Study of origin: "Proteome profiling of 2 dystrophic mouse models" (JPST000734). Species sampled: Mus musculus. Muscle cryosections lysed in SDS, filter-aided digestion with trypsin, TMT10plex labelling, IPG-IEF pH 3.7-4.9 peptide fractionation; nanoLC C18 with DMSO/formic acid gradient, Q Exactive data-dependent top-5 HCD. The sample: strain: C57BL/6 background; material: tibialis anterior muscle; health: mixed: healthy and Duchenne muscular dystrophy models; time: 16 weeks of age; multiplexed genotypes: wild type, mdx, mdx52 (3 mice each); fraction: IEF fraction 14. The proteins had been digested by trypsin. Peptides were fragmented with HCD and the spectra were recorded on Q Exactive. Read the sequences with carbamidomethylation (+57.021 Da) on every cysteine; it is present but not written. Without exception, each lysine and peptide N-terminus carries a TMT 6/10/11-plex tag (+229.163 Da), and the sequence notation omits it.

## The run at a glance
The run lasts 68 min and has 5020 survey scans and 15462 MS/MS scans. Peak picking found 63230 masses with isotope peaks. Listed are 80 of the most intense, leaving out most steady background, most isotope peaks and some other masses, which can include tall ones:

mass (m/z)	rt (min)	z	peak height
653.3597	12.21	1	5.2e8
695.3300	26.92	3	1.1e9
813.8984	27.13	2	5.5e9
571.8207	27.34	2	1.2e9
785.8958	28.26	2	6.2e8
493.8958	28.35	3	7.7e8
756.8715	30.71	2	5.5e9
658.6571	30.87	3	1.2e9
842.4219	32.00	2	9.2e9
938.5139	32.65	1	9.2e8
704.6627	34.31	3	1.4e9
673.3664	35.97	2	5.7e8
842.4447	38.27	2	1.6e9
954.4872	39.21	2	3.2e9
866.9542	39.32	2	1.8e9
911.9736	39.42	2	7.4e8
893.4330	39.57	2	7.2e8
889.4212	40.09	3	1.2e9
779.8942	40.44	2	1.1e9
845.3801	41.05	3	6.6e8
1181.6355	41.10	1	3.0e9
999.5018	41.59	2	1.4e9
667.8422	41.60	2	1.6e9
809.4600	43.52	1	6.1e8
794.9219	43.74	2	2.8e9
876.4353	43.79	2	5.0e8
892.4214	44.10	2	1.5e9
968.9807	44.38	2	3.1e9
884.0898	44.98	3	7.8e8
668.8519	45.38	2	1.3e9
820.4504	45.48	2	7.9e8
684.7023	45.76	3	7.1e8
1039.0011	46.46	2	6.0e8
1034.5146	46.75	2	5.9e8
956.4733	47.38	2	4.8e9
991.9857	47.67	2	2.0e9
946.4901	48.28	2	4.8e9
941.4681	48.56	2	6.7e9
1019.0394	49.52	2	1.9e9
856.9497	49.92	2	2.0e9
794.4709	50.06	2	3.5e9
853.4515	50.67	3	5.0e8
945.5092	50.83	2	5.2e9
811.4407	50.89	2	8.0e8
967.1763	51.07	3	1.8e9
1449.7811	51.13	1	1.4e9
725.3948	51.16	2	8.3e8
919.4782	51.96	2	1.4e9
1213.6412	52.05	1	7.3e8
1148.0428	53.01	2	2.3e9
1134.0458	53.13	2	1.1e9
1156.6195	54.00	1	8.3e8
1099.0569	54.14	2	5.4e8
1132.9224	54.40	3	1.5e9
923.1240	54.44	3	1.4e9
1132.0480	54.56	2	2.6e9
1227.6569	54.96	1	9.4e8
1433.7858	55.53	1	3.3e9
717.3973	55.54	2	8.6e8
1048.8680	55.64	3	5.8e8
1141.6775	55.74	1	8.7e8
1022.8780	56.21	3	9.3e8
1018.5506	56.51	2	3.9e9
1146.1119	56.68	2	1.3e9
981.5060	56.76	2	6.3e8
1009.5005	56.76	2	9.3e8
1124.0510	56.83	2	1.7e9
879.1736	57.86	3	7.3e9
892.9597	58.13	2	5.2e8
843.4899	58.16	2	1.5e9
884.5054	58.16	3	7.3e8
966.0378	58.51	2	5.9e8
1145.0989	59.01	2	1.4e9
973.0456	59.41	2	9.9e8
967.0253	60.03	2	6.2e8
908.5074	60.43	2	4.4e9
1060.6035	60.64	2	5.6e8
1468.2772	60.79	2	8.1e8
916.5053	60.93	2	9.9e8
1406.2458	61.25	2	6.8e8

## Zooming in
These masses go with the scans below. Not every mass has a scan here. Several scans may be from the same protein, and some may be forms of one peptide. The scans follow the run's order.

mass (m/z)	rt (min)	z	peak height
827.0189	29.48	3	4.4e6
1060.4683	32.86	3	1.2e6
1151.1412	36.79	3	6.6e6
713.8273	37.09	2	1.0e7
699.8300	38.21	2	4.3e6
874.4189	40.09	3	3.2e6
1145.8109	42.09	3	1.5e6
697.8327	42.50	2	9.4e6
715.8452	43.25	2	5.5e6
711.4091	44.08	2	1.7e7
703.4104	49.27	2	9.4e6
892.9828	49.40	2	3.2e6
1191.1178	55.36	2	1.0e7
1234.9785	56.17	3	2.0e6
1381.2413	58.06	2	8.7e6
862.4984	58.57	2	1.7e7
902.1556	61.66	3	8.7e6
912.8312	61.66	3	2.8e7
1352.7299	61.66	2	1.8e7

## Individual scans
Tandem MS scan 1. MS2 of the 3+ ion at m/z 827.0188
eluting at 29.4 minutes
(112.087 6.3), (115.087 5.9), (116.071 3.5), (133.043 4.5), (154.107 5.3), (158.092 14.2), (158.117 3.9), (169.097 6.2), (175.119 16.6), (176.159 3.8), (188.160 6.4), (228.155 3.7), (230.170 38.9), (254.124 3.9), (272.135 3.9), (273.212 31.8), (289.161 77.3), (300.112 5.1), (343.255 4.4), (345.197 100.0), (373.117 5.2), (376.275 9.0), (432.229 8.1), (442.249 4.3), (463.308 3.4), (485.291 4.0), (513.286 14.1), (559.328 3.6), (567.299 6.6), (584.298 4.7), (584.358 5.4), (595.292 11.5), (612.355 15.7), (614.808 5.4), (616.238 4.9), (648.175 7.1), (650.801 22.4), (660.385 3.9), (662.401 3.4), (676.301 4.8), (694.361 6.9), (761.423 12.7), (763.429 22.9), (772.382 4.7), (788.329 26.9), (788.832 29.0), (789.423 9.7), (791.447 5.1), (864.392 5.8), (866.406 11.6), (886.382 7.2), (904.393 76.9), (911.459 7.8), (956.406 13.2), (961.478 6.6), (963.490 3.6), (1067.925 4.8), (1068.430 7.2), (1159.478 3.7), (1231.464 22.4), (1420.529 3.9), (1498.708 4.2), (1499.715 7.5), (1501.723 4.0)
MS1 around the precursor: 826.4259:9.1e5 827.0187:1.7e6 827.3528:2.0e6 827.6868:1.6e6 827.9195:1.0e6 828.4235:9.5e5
Labelled peaks:
ion	m/z
b1	345.197
y3	289.161
y9	904.393
cleaved tag	230.170
b11²⁺ isotope	788.832
b11²⁺	788.329
b9²⁺	650.801
y1	175.119
b4	612.355
y1-NH3	158.092
b3	513.286
b6-NH3	911.459
y9-H2O	886.382
y19²⁺ isotope	1068.430
internal PCDCD	648.175
immonium R-NH3	112.087
internal PA	169.097
a4	584.358
internal PCD	373.117
internal PMGSQD	616.238
y7	676.301
y19²⁺	1067.925
b5	772.382
internal PAVCR	584.298
immonium C(cam)	133.043
b2	442.249
a3	485.291
y3-NH3	272.135
Hits:
#1 DPAVCRPCDCDPMGSQDGGR - 0.99
Source protein: Laminin subunit beta-2 (Lamb2, Q61292)

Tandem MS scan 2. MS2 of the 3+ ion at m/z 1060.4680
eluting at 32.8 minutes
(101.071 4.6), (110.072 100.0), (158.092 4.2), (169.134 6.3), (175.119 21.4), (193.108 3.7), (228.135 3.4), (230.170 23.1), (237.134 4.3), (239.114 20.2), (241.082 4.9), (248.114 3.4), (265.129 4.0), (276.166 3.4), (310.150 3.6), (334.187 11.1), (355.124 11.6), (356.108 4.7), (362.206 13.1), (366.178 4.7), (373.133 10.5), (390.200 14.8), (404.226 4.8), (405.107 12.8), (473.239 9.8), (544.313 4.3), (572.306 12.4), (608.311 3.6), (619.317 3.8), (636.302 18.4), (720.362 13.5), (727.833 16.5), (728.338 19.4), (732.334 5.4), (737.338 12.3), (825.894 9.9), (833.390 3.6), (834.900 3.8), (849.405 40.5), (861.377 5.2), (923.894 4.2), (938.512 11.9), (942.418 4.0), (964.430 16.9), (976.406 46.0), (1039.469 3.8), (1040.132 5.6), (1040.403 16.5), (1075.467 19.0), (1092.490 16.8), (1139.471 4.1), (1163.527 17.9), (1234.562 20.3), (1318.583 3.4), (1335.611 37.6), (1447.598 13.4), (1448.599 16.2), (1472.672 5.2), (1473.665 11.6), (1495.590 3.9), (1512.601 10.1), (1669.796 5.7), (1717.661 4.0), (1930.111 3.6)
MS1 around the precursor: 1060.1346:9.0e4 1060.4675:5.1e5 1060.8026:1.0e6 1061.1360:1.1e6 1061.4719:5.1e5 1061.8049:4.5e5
Labelled peaks:
ion	m/z
immonium H	110.072
b6-CH4SO	976.406
y7	849.405
y12	1335.611
cleaved tag	230.170
y1	175.119
y11	1234.562
internal HT	239.114
y13-H2O²⁺ isotope	728.338
y9-NH3	1075.467
b3	636.302
y10	1163.527
y8	964.430
y9	1092.490
b6	1040.403
y13-H2O²⁺	727.833
b10-CH4SO isotope	1448.599
b1	390.200
y6	720.362
b10-CH4SO	1447.598
a1	362.206
internal CED	405.107
b3-CH4SO	572.306
internal QED-H2O	355.124
internal PVH	334.187
internal QED	373.133
y15-H2O²⁺	825.894
b2-CH4SO	473.239
b4-CH4SO	732.334
b5-CH4SO	861.377
y13	1472.672
y3	404.226
immonium Q	101.071
internal VH	237.134
y1-NH3	158.092
b7	1139.471
y15²⁺	834.900
y5	619.317
a3	608.311
internal HTA	310.150
y2	276.166
internal VQ	228.135
y12-NH3	1318.583
Hits:
#1 CM(ox)VCEDVQEDPVHTAAQDETSQQTR - 0.99
Source protein: Cardiac-enriched FHL2-interacting protein (CEFIP, D3Z1D3)

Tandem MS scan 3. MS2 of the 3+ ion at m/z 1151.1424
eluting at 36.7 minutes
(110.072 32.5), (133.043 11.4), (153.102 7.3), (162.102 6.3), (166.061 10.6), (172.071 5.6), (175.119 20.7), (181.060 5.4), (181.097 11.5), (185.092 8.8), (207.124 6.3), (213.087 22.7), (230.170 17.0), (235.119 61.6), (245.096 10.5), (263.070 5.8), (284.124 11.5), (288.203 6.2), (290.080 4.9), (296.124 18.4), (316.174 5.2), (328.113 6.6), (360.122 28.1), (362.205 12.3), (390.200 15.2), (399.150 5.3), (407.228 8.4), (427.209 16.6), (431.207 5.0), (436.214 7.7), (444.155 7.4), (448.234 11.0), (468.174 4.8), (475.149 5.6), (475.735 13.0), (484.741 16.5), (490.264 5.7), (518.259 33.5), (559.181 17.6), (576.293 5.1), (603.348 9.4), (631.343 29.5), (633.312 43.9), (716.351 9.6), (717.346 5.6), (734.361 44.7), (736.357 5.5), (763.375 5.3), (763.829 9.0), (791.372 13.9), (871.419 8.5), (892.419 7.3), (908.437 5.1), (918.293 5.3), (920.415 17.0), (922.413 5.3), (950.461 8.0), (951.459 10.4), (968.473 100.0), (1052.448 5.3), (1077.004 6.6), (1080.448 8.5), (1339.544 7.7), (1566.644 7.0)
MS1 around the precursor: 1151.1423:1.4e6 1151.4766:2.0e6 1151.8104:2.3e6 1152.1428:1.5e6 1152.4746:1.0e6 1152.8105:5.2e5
Labelled peaks:
ion	m/z
y8	968.473
internal PH	235.119
y6	734.361
y5	633.312
b2	518.259
immonium H	110.072
b3	631.343
internal DPM(ox)	360.122
internal DP	213.087
y1	175.119
internal PDACD	559.181
cleaved tag	230.170
b5	920.415
y7-H2O²⁺	427.209
y8²⁺	484.741
b1	390.200
b4	791.372
y8-H2O²⁺	475.735
a1	362.205
internal PDA	284.124
immonium C(cam)	133.043
y3	448.234
internal PM(ox)	245.096
y6-H2O	716.351
a3	603.348
y13²⁺	763.829
internal DP-CO	185.092
y7	871.419
b6	1080.448
y8-H2O	950.461
y7²⁺	436.214
internal PDAC	444.155
a5	892.419
b11	1566.644
internal DPD	328.113
internal PH-CO	207.124
y2	288.203
internal M(ox)D	263.070
a2	490.264
internal GN	172.071
internal DPM(ox)D	475.149
a4	763.375
internal DPDA	399.150
a6	1052.448
y4	576.293
y3-NH3	431.207
internal CE	290.080
Hits:
#1 CQLCECSGNIDPM(ox)DPDACDPHTGQCLR - 0.99
Source protein: Laminin subunit beta-2 (Lamb2, Q61292)

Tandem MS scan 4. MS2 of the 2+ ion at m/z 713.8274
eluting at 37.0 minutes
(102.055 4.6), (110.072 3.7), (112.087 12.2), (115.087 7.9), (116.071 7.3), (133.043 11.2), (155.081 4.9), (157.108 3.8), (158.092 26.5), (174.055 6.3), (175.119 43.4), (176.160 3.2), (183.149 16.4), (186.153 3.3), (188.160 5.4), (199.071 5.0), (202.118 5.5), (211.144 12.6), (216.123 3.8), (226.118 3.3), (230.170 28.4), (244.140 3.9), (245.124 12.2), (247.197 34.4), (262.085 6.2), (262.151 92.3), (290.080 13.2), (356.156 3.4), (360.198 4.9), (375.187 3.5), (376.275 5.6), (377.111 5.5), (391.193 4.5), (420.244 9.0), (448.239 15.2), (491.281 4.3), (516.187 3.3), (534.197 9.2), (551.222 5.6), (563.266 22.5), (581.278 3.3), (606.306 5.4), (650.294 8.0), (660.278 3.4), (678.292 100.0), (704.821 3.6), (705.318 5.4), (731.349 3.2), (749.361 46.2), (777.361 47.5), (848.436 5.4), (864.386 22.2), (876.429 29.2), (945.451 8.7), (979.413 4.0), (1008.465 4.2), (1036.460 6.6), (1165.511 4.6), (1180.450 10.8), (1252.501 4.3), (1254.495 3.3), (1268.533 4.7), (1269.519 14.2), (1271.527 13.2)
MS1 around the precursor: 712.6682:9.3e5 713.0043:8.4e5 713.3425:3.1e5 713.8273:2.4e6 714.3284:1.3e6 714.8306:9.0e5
Labelled peaks:
ion	m/z
b3	678.292
y2	262.151
b4	777.361
y6	749.361
y1	175.119
b5	876.429
cleaved tag	230.170
y1-NH3	158.092
b2	563.266
y7	864.386
b1	448.239
internal CE	290.080
immonium R-NH3	112.087
y2-NH3	245.124
immonium C(cam)	133.043
y4-NH3	534.197
a1	420.244
y5	650.294
b6	1036.460
internal CE-CO	262.085
y4	551.222
internal CES	377.111
p-NH3²⁺	705.318
a5	848.436
immonium E	102.055
b7	1165.511
y3	391.193
a6	1008.465
y8	979.413
y2-H2O	244.140
y1-H2O	157.108
p-H2O²⁺	704.821
y6²⁺	375.187
b3-H2O	660.278
y6-H2O	731.349
Hits:
#1 W(diox)DDVVCESR - 0.90
Source protein: Laminin subunit beta-2 (Lamb2, Q61292)

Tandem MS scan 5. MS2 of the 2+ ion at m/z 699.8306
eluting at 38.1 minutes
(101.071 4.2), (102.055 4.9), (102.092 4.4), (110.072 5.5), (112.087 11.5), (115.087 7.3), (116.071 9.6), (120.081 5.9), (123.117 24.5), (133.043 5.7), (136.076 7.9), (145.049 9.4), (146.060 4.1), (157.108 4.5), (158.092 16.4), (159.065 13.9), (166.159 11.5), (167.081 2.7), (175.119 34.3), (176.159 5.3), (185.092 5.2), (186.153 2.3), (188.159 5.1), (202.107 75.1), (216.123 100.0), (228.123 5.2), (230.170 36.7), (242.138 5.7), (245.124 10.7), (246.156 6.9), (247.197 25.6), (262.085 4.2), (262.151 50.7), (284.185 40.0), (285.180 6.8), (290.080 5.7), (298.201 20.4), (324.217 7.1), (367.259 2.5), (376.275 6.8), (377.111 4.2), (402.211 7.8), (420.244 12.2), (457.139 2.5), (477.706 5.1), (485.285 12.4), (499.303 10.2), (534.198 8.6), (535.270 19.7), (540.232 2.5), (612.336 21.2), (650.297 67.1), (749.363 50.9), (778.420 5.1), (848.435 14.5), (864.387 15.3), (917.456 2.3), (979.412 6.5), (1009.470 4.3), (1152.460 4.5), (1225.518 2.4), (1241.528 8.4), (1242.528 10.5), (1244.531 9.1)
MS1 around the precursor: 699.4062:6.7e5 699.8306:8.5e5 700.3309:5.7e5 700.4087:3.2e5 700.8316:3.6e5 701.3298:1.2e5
Relative to scan 4, this peptide measures about 27.99 Da lighter. Recurring here: scan 4's y1, y2, y7 and y8. Moved by the same mass: that scan's b1 to 420.244, b2 to 535.270, b3 to 650.297, b4 to 749.363, b5 to 848.435.
Labelled peaks:
ion	m/z
b3	650.297
b4	749.363
y2	262.151
cleaved tag	230.170
y1	175.119
b2	535.270
y1-NH3	158.092
y7	864.387
b5	848.435
b1	420.244
immonium R-NH3	112.087
y2-NH3	245.124
y4-NH3	534.198
y8	979.412
immonium C(cam)	133.043
immonium E	102.055
y1-H2O	157.108
internal CES	377.111
Hits:
#1 W(kyn)DDVVCESR - 0.90
Source protein: Laminin subunit beta-2 (Lamb2, Q61292)

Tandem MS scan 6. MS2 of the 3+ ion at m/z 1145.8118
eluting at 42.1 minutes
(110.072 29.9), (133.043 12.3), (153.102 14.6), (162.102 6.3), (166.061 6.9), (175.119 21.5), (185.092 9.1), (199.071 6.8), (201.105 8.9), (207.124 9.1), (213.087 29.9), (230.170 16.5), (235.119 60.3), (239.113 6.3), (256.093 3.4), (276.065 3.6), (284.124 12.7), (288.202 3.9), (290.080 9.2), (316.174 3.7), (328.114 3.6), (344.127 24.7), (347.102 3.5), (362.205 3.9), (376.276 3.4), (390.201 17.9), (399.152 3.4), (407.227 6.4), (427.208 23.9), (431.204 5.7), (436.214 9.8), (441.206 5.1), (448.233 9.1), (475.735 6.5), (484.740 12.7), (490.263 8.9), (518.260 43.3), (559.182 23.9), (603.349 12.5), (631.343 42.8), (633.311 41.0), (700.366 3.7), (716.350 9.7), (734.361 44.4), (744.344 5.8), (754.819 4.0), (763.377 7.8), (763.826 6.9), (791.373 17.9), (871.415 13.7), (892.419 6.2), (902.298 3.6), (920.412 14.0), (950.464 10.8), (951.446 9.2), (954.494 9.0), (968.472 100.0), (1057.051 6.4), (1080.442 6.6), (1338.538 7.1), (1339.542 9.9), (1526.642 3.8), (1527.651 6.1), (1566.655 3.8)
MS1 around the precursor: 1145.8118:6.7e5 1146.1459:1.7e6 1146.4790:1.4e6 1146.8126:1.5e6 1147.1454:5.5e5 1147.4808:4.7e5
Compared with scan 3, the neutral mass is about 15.99 Da lighter. The peaks in common include scan 3's y3, y5, y6, y7, y7²⁺, y8, y8²⁺ and y13²⁺.
Labelled peaks:
ion	m/z
y8	968.472
internal PH	235.119
y6	734.361
b2	518.260
b3	631.343
y5	633.311
immonium H	110.072
internal DP	213.087
internal DPM	344.127
y7-H2O²⁺	427.208
internal PDACD	559.182
y1	175.119
b1	390.201
b4	791.373
cleaved tag	230.170
b5	920.412
y7	871.415
y8²⁺	484.740
internal PDA	284.124
a3	603.349
immonium C(cam)	133.043
y8-H2O	950.464
b9 isotope	1339.542
y7²⁺	436.214
y6-H2O	716.350
internal CE	290.080
y8-NH3	951.446
internal DP-CO	185.092
y3	448.233
internal PH-CO	207.124
a2	490.263
a4	763.377
b9	1338.538
y13²⁺	763.826
b6	1080.442
y8-H2O²⁺	475.735
internal HT	239.113
a5	892.419
y13 isotope	1527.651
y3-NH3	431.204
y13-H2O²⁺	754.819
y2	288.202
a1	362.205
y13	1526.642
b11	1566.655
internal DPD	328.114
internal CD	276.065
internal DAC	347.102
internal DPDA	399.152
Hits:
#1 CQLCECSGNIDPMDPDACDPHTGQCLR - 0.99
Source protein: Laminin subunit beta-2 (Lamb2, Q61292)

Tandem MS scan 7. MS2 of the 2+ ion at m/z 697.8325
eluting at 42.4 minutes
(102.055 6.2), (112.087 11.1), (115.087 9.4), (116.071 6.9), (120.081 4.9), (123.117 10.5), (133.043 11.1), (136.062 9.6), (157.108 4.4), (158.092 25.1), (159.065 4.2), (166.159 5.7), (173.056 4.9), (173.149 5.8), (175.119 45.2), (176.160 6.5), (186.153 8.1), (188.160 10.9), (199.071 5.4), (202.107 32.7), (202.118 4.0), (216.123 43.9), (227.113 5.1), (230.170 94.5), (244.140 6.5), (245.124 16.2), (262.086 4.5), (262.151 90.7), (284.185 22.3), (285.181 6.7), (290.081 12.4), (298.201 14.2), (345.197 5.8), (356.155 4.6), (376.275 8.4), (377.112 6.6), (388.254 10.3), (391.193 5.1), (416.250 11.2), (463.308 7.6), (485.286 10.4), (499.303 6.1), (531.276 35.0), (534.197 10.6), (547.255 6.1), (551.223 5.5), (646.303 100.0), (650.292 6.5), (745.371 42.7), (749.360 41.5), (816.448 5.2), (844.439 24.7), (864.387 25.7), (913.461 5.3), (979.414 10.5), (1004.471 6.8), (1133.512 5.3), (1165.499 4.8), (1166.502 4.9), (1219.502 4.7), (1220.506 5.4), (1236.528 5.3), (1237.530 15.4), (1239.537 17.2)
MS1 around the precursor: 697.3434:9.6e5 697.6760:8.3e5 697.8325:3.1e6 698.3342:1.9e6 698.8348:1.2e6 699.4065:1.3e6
Compared with scan 5, this peptide measures about 4.00 Da lighter. Shared peaks include that scan's y1, y2, y7 and y8. Moved by the same mass: that scan's b1 to 416.250, b2 to 531.276, b3 to 646.303, b4 to 745.371, b5 to 844.439.
Labelled peaks:
ion	m/z
b3	646.303
cleaved tag	230.170
y2	262.151
y1	175.119
b4	745.371
y6	749.360
b2	531.276
y7	864.387
y1-NH3	158.092
b5	844.439
y2-NH3	245.124
internal CE	290.081
b1	416.250
immonium R-NH3	112.087
immonium C(cam)	133.043
y4-NH3	534.197
y8	979.414
a1	388.254
b6	1004.471
internal CES	377.112
y2-H2O	244.140
y5	650.292
immonium E	102.055
y4	551.223
b7	1133.512
a5	816.448
y3	391.193
internal CE-CO	262.086
y1-H2O	157.108
Hits:
#1 WDDVVCESR - 0.99
Source protein: Laminin subunit beta-2 (Lamb2, Q61292)

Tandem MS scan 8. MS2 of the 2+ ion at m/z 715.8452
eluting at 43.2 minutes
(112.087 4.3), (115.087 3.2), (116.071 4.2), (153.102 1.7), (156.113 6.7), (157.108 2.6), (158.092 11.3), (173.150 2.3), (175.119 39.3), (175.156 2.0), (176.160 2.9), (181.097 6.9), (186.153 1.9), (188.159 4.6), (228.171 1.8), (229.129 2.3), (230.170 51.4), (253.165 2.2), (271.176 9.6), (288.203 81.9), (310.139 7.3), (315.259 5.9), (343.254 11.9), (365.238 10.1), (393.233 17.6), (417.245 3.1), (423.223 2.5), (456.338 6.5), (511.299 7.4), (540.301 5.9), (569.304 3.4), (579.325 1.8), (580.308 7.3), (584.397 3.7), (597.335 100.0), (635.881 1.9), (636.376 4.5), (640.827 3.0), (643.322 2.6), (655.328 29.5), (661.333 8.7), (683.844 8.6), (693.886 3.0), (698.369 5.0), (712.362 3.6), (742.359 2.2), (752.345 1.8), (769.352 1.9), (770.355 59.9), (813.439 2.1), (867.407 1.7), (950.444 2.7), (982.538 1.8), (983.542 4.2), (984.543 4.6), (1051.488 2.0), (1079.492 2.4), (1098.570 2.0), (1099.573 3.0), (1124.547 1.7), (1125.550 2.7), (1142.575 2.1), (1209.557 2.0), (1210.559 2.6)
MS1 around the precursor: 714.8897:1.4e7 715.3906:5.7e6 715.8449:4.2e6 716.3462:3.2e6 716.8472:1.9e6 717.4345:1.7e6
Labelled peaks:
ion	m/z
y5-CH4SO	597.335
y2	288.203
b4	770.355
cleaved tag	230.170
y1	175.119
b3	655.328
b1	393.233
y1-NH3	158.092
a1	365.238
y2-NH3	271.176
y5	661.333
p-CH4SO²⁺	683.844
b2	540.301
immonium R-NH3	112.087
y6-CH4SO	712.362
y3	417.245
b6-CH4SO	950.444
y1-H2O	157.108
y5-H2O	643.322
b7-CH4SO	1079.492
a4	742.359
b4-H2O	752.345
b5	867.407
Hits:
#1 YFDDPM(ox)ELR - 0.99
Source protein: ADP-ribosylation factor GTPase-activating protein 3 (Arfgap3, Q9D8S3)

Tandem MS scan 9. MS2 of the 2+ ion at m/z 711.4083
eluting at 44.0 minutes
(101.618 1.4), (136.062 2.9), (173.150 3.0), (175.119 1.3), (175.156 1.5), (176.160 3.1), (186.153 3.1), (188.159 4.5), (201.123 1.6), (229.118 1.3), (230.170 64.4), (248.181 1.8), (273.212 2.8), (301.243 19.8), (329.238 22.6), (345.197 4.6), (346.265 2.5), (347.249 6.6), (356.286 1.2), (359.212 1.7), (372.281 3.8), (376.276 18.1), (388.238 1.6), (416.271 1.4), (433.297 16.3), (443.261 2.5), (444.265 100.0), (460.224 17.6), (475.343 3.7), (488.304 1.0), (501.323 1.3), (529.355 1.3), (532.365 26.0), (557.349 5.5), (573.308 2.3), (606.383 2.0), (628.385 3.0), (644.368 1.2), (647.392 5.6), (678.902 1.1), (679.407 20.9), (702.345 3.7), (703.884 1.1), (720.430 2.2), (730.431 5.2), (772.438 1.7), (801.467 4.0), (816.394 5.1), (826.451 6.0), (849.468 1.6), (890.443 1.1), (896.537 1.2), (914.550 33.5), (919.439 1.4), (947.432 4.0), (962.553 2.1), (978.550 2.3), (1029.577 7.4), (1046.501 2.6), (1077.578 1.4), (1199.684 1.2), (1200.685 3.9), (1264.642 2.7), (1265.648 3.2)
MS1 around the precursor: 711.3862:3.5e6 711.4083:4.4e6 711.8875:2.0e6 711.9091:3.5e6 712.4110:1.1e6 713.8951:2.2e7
Labelled peaks:
ion	m/z
b2	444.265
cleaved tag	230.170
y7-CH4SO	914.550
y3	532.365
b1	329.238
p-CH4SO²⁺	679.407
a1	301.243
y1	376.276
y2	433.297
y8-CH4SO	1029.577
b6-CH4SO	826.451
y4	647.392
b3	557.349
y5-CH4SO	730.431
y6-CH4SO	801.467
b4	628.385
y7	978.550
internal N(deam)L-CO	201.123
a2	416.271
internal N(deam)L	229.118
a3	529.355
b6	890.443
Hits:
#1 VN(deam)LAM(ox)DVGK - 0.99
Source protein: Pyruvate kinase PKM (Pkm, P52480)

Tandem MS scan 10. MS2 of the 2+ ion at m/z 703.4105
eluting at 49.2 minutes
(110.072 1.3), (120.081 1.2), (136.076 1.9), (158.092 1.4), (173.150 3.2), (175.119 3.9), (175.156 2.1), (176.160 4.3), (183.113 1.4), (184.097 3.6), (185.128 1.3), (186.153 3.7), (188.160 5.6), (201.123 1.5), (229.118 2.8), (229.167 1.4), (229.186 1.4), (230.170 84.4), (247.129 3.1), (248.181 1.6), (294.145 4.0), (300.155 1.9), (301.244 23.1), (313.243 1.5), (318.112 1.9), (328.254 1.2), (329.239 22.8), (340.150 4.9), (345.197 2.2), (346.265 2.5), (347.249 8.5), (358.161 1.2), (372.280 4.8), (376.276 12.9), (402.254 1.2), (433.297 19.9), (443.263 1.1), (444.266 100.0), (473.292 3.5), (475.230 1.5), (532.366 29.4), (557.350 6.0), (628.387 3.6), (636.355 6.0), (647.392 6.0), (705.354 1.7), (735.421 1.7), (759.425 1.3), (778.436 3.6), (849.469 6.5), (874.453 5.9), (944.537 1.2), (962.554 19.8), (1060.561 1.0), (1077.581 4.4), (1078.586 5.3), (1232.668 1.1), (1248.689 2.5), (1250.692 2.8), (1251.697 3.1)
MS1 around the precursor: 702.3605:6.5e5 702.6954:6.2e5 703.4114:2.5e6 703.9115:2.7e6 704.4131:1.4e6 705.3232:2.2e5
Relative to scan 9, this peptide measures about 16.00 Da lighter. Shared peaks include that scan's b1, b2, b3, b4, y1, y2, y3 and y4. Shifted by that mass: that scan's b6 to 874.453, y7 to 962.554.
Labelled peaks:
ion	m/z
b2	444.266
cleaved tag	230.170
y3	532.366
a1	301.244
b1	329.239
y2	433.297
y7	962.554
y1	376.276
y6	849.469
y4	647.392
b3	557.350
b6	874.453
y8 isotope	1078.586
y8	1077.581
y5	778.436
b4	628.387
internal N(deam)L	229.118
internal AMD	318.112
internal N(deam)LA	300.155
internal N(deam)L-CO	201.123
internal LA	185.128
b5	759.425
y7-H2O	944.537
y8-NH3	1060.561
Hits:
#1 VN(deam)LAMDVGK - 0.99
Source protein: Pyruvate kinase PKM (Pkm, P52480)

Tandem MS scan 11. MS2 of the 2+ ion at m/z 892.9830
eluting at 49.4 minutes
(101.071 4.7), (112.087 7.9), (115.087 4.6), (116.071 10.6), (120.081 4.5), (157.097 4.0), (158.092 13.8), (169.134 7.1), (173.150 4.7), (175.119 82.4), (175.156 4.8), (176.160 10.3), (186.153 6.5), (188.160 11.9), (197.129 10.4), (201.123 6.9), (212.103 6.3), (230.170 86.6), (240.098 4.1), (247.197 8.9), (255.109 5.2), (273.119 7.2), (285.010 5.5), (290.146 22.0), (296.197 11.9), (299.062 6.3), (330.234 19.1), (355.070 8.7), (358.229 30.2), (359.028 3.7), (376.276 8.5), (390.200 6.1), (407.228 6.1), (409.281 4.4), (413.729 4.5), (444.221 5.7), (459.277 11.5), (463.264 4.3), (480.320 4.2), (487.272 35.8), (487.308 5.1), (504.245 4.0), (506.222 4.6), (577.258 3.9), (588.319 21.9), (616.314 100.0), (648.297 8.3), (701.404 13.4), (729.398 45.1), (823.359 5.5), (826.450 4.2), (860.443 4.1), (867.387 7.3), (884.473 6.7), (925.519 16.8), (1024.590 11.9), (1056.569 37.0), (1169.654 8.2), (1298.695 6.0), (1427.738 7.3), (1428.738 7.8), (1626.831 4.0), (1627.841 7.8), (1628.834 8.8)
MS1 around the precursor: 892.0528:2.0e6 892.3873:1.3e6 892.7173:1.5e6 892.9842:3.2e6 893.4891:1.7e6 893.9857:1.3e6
Labelled peaks:
ion	m/z
b3	616.314
cleaved tag	230.170
y1	175.119
b4	729.398
y10	1056.569
b2	487.272
b1	358.229
y2	290.146
a3	588.319
a1	330.234
b6	925.519
y1-NH3	158.092
a4	701.404
internal PVV	296.197
b7	1024.590
a2	459.277
internal PV	197.129
y6	648.297
y11	1169.654
immonium R-NH3	112.087
y13 isotope	1428.738
y13	1427.738
y2-NH3	273.119
internal PV-CO	169.134
p-NH3²⁺	884.473
y12	1298.695
immonium Q	101.071
y4	506.222
internal IPVV	409.281
internal PVVIA	480.320
b5	826.450
y8	860.443
y5	577.258
Hits:
#1 QEEIPVVIAASEDR - 0.99
Source protein: Glycosyltransferase 8 domain-containing protein 1 (Glt8d1, Q6NSU3)

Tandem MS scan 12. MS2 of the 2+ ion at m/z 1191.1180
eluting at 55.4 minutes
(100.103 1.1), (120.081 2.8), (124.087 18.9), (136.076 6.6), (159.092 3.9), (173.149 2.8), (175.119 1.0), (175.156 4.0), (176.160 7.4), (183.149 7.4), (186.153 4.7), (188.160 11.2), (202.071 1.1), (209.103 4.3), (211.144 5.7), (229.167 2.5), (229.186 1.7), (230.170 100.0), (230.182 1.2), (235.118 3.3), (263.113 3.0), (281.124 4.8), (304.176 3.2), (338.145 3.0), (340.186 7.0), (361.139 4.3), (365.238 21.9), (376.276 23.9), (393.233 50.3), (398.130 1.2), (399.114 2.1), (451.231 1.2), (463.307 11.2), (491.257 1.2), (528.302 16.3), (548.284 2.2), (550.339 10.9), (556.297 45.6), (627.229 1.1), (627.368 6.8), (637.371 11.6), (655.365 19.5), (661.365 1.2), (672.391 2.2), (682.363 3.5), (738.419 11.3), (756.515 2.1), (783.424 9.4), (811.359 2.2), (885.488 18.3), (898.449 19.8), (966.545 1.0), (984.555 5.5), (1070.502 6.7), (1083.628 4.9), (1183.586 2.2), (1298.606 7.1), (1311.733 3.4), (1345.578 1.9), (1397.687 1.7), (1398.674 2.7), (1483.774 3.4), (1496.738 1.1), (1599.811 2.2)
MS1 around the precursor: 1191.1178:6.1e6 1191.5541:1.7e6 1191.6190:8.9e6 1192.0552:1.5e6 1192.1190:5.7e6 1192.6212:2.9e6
Labelled peaks:
ion	m/z
cleaved tag	230.170
b1	393.233
b2	556.297
y1	376.276
a1	365.238
b5	898.449
b3	655.365
y6	885.488
a2	528.302
y4	637.371
y5	738.419
y2	463.307
y3	550.339
b4	783.424
b9	1298.606
a3	627.368
b7	1070.502
immonium Y	136.076
y7	984.555
y8	1083.628
y12	1483.774
y10	1311.733
immonium F	120.081
b8	1183.586
b10	1397.687
b11	1496.738
y7-H2O	966.545
Hits:
#1 YYVQDGDLDVVFTSSSK - 0.99
Source protein: Cation-independent mannose-6-phosphate receptor (Igf2r, Q07113)

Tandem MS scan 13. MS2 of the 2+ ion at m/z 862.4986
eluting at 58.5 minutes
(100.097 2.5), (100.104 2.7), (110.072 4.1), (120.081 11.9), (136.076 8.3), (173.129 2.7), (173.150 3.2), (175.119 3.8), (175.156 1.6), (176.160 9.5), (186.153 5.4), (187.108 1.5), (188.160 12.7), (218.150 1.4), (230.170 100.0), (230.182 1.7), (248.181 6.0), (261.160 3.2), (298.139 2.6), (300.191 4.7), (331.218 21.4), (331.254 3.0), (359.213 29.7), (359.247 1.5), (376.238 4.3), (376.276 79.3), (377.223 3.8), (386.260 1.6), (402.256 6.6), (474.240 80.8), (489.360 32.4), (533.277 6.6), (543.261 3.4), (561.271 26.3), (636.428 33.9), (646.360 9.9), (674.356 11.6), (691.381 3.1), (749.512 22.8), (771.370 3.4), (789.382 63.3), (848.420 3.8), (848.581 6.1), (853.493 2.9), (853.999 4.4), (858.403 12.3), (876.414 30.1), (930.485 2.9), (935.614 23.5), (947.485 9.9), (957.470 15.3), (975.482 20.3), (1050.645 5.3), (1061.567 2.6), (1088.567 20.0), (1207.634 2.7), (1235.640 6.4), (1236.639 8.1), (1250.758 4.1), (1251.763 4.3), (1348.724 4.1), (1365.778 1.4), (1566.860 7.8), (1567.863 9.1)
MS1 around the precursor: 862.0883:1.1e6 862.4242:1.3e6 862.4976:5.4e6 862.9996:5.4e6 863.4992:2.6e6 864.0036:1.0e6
Labelled peaks:
ion	m/z
cleaved tag	230.170
b2	474.240
y1	376.276
b5	789.382
y3	636.428
y2	489.360
b6	876.414
b1	359.213
b3	561.271
y6	935.614
y4	749.512
a1	331.218
b7	975.482
b8	1088.567
b7-H2O	957.470
b6-H2O	858.403
immonium F	120.081
b4	674.356
a7	947.485
a4	646.360
b9 isotope	1236.639
a3	533.277
b9	1235.640
y5	848.581
y7	1050.645
internal SVL	300.191
p-H2O²⁺ isotope	853.999
y9 isotope	1251.763
y9	1250.758
b10	1348.724
a6	848.420
b3-H2O	543.261
b5-H2O	771.370
internal LF	261.160
p-H2O²⁺	853.493
a9	1207.634
internal SV	187.108
y1-NH3	359.247
y10	1365.778
Hits:
#1 EDSLDSVLFLK - 0.99
Source protein: Cullin-4A (Cul4a, Q3TCH7) (or a close relative)

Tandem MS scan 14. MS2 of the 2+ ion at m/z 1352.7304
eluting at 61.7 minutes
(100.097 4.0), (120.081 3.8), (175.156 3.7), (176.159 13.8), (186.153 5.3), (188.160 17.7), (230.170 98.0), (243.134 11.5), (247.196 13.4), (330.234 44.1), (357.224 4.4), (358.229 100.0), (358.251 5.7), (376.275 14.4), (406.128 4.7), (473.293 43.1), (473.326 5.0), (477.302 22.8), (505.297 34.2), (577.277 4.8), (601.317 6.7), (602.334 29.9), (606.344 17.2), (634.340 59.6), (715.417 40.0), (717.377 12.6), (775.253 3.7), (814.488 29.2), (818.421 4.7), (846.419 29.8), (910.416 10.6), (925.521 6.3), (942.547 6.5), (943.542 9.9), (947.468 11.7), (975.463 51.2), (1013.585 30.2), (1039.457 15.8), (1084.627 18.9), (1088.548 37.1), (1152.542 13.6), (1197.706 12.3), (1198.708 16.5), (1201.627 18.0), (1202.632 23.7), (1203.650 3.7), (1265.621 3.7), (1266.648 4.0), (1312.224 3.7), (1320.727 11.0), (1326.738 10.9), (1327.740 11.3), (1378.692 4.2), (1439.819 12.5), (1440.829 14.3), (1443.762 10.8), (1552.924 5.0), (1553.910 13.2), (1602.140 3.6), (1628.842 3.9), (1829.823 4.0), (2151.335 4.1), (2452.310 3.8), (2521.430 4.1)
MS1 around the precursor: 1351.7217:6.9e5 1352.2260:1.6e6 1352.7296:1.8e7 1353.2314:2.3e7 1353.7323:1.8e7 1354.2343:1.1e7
Labelled peaks:
ion	m/z
b1	358.229
cleaved tag	230.170
b3	634.340
b6-CH4SO	975.463
a1	330.234
y2	473.293
y4	715.417
b7-CH4SO	1088.548
b2	505.297
y7	1013.585
y3	602.334
b5-CH4SO	846.419
y5	814.488
b8-CH4SO isotope	1202.632
a2	477.302
y8	1084.627
b8-CH4SO	1201.627
a3	606.344
y9 isotope	1198.708
b6	1039.457
y1	376.275
y11 isotope	1440.829
b7	1152.542
b4-CH4SO	717.377
y11	1439.819
y9	1197.706
internal EL	243.134
y10 isotope	1327.740
p-CH4SO²⁺	1320.727
y10	1326.738
b10-CH4SO	1443.762
b5	910.416
y6	942.547
y6-NH3	925.521
y12	1552.924
internal EM(ox)E	406.128
immonium F	120.081
b8	1265.621
Hits:
#1 QFEM(ox)EELILELAAQVLED(-h2o)K - 0.90
Source protein: Calsequestrin-1 (Casq1, O09165)

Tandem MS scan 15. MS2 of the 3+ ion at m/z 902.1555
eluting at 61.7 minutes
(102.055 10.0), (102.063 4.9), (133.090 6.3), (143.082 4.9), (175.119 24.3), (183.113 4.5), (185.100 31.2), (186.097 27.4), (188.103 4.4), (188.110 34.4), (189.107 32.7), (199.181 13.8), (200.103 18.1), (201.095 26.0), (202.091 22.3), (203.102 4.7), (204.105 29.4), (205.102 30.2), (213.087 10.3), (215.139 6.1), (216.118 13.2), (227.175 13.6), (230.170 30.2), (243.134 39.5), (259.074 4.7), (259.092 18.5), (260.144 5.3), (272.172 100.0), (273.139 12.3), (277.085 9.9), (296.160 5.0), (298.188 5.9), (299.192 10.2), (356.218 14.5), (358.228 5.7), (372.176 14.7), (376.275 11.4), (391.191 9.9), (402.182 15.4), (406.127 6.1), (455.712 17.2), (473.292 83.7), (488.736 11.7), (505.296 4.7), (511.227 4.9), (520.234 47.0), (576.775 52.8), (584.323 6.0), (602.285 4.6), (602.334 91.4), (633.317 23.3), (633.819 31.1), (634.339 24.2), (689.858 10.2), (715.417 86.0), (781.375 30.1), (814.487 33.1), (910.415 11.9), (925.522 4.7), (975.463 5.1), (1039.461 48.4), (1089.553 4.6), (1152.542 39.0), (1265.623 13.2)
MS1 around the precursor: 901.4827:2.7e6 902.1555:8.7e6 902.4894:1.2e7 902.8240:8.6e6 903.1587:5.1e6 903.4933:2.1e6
The same neutral mass as scan 14, in a different charge state and at about the same time. Shared peaks include scan 14's b6, b7, b8, y1, y2, y3, y4 and y5.
Labelled peaks:
ion	m/z
y3	602.334
y4	715.417
y2	473.292
b6	1039.461
b7	1152.542
y5	814.487
cleaved tag	230.170
b4	781.375
b3	634.339
internal EEL	372.176
internal ELI	356.218
b8	1265.623
b5	910.415
y1	376.275
immonium E	102.055
internal EM(ox)E	406.127
y3-H2O	584.323
b1	358.228
b6-CH4SO	975.463
y6-NH3	925.522
b2	505.296
Hits:
#1 QFEM(ox)EELILELAAQVLED(-h2o)K - 0.90
Source protein: Calsequestrin-1 (Casq1, O09165)

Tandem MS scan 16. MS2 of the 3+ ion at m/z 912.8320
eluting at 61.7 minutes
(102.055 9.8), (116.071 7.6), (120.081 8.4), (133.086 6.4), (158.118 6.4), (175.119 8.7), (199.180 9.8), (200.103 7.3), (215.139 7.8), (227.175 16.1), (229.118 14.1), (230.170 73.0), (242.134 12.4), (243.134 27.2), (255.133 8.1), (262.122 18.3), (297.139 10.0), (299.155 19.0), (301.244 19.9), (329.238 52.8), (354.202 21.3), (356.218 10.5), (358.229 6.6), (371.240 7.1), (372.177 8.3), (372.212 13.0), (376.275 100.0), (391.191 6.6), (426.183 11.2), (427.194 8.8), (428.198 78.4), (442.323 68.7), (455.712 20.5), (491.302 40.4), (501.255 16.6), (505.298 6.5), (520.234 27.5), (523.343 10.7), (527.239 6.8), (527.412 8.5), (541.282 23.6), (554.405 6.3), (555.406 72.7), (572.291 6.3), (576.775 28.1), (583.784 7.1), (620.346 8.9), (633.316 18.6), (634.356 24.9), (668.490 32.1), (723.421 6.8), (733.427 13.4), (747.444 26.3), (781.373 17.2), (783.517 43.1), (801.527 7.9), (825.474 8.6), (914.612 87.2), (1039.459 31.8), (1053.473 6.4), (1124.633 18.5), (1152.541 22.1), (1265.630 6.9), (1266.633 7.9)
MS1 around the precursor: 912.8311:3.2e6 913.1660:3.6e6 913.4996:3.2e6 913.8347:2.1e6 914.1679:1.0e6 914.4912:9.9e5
Relative to scan 14, the neutral mass is about 32.03 Da heavier. Shared peaks include scan 14's b1, b2, b6, b7, b8 and y1. Moved by the same mass: scan 14's y3 to 634.356, y4 to 747.444.
Labelled peaks:
ion	m/z
y1	376.275
cleaved tag	230.170
y2	491.302
b6	1039.459
y4	747.444
y3	634.356
b7	1152.541
b4	781.373
internal ELI	356.218
immonium E	102.055
immonium F	120.081
internal EEL	372.177
b8 isotope	1266.633
b8	1265.630
b1	358.229
b2	505.298
Hits:
#1 QFEM(ox)EELILELAAQVLE(me)DK - 0.55
#2 QFEM(ox)EELILE(me)LAAQVLEDK - 0.25
The doubt is over which residue is modified.
Source protein: Calsequestrin-1 (Casq1, O09165)

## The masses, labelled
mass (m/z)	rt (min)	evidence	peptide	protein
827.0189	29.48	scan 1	DPAVCRPCDCDPMGSQDGGR	Lamb2
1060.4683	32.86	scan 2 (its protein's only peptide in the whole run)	CM(ox)VCEDVQEDPVHTAAQDETSQQTR	CEFIP (rests on one peptide)
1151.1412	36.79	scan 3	CQLCECSGNIDPM(ox)DPDACDPHTGQCLR	Lamb2
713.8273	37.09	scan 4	W(diox)DDVVCESR	Lamb2
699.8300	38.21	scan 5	W(kyn)DDVVCESR	Lamb2
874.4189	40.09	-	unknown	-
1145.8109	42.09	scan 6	CQLCECSGNIDPMDPDACDPHTGQCLR	Lamb2
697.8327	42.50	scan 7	WDDVVCESR	Lamb2
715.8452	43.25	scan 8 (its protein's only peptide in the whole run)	YFDDPM(ox)ELR	Arfgap3 (rests on one peptide)
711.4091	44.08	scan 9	VN(deam)LAM(ox)DVGK	Pkm
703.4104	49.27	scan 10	VN(deam)LAMDVGK	Pkm
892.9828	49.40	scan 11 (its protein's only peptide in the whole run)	QEEIPVVIAASEDR	Glt8d1 (rests on one peptide)
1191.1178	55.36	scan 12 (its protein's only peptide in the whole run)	YYVQDGDLDVVFTSSSK	Igf2r (rests on one peptide)
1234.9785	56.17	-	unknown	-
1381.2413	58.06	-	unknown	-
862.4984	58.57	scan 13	EDSLDSVLFLK	Cul4a (or a close relative)
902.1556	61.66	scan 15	QFEM(ox)EELILELAAQVLED(-h2o)K	Casq1
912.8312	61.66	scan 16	QFEM(ox)EELILELAAQVLE(me)DK (site uncertain)	Casq1
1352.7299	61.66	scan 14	QFEM(ox)EELILELAAQVLED(-h2o)K	Casq1

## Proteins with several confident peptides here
- Scans 1, 3, 4, 5, 6 and 7: 3 peptides of Laminin subunit beta-2 (Lamb2, Q61292). These scans cover residues 200-208, 406-425 and 984-1010 of its 1799 residues.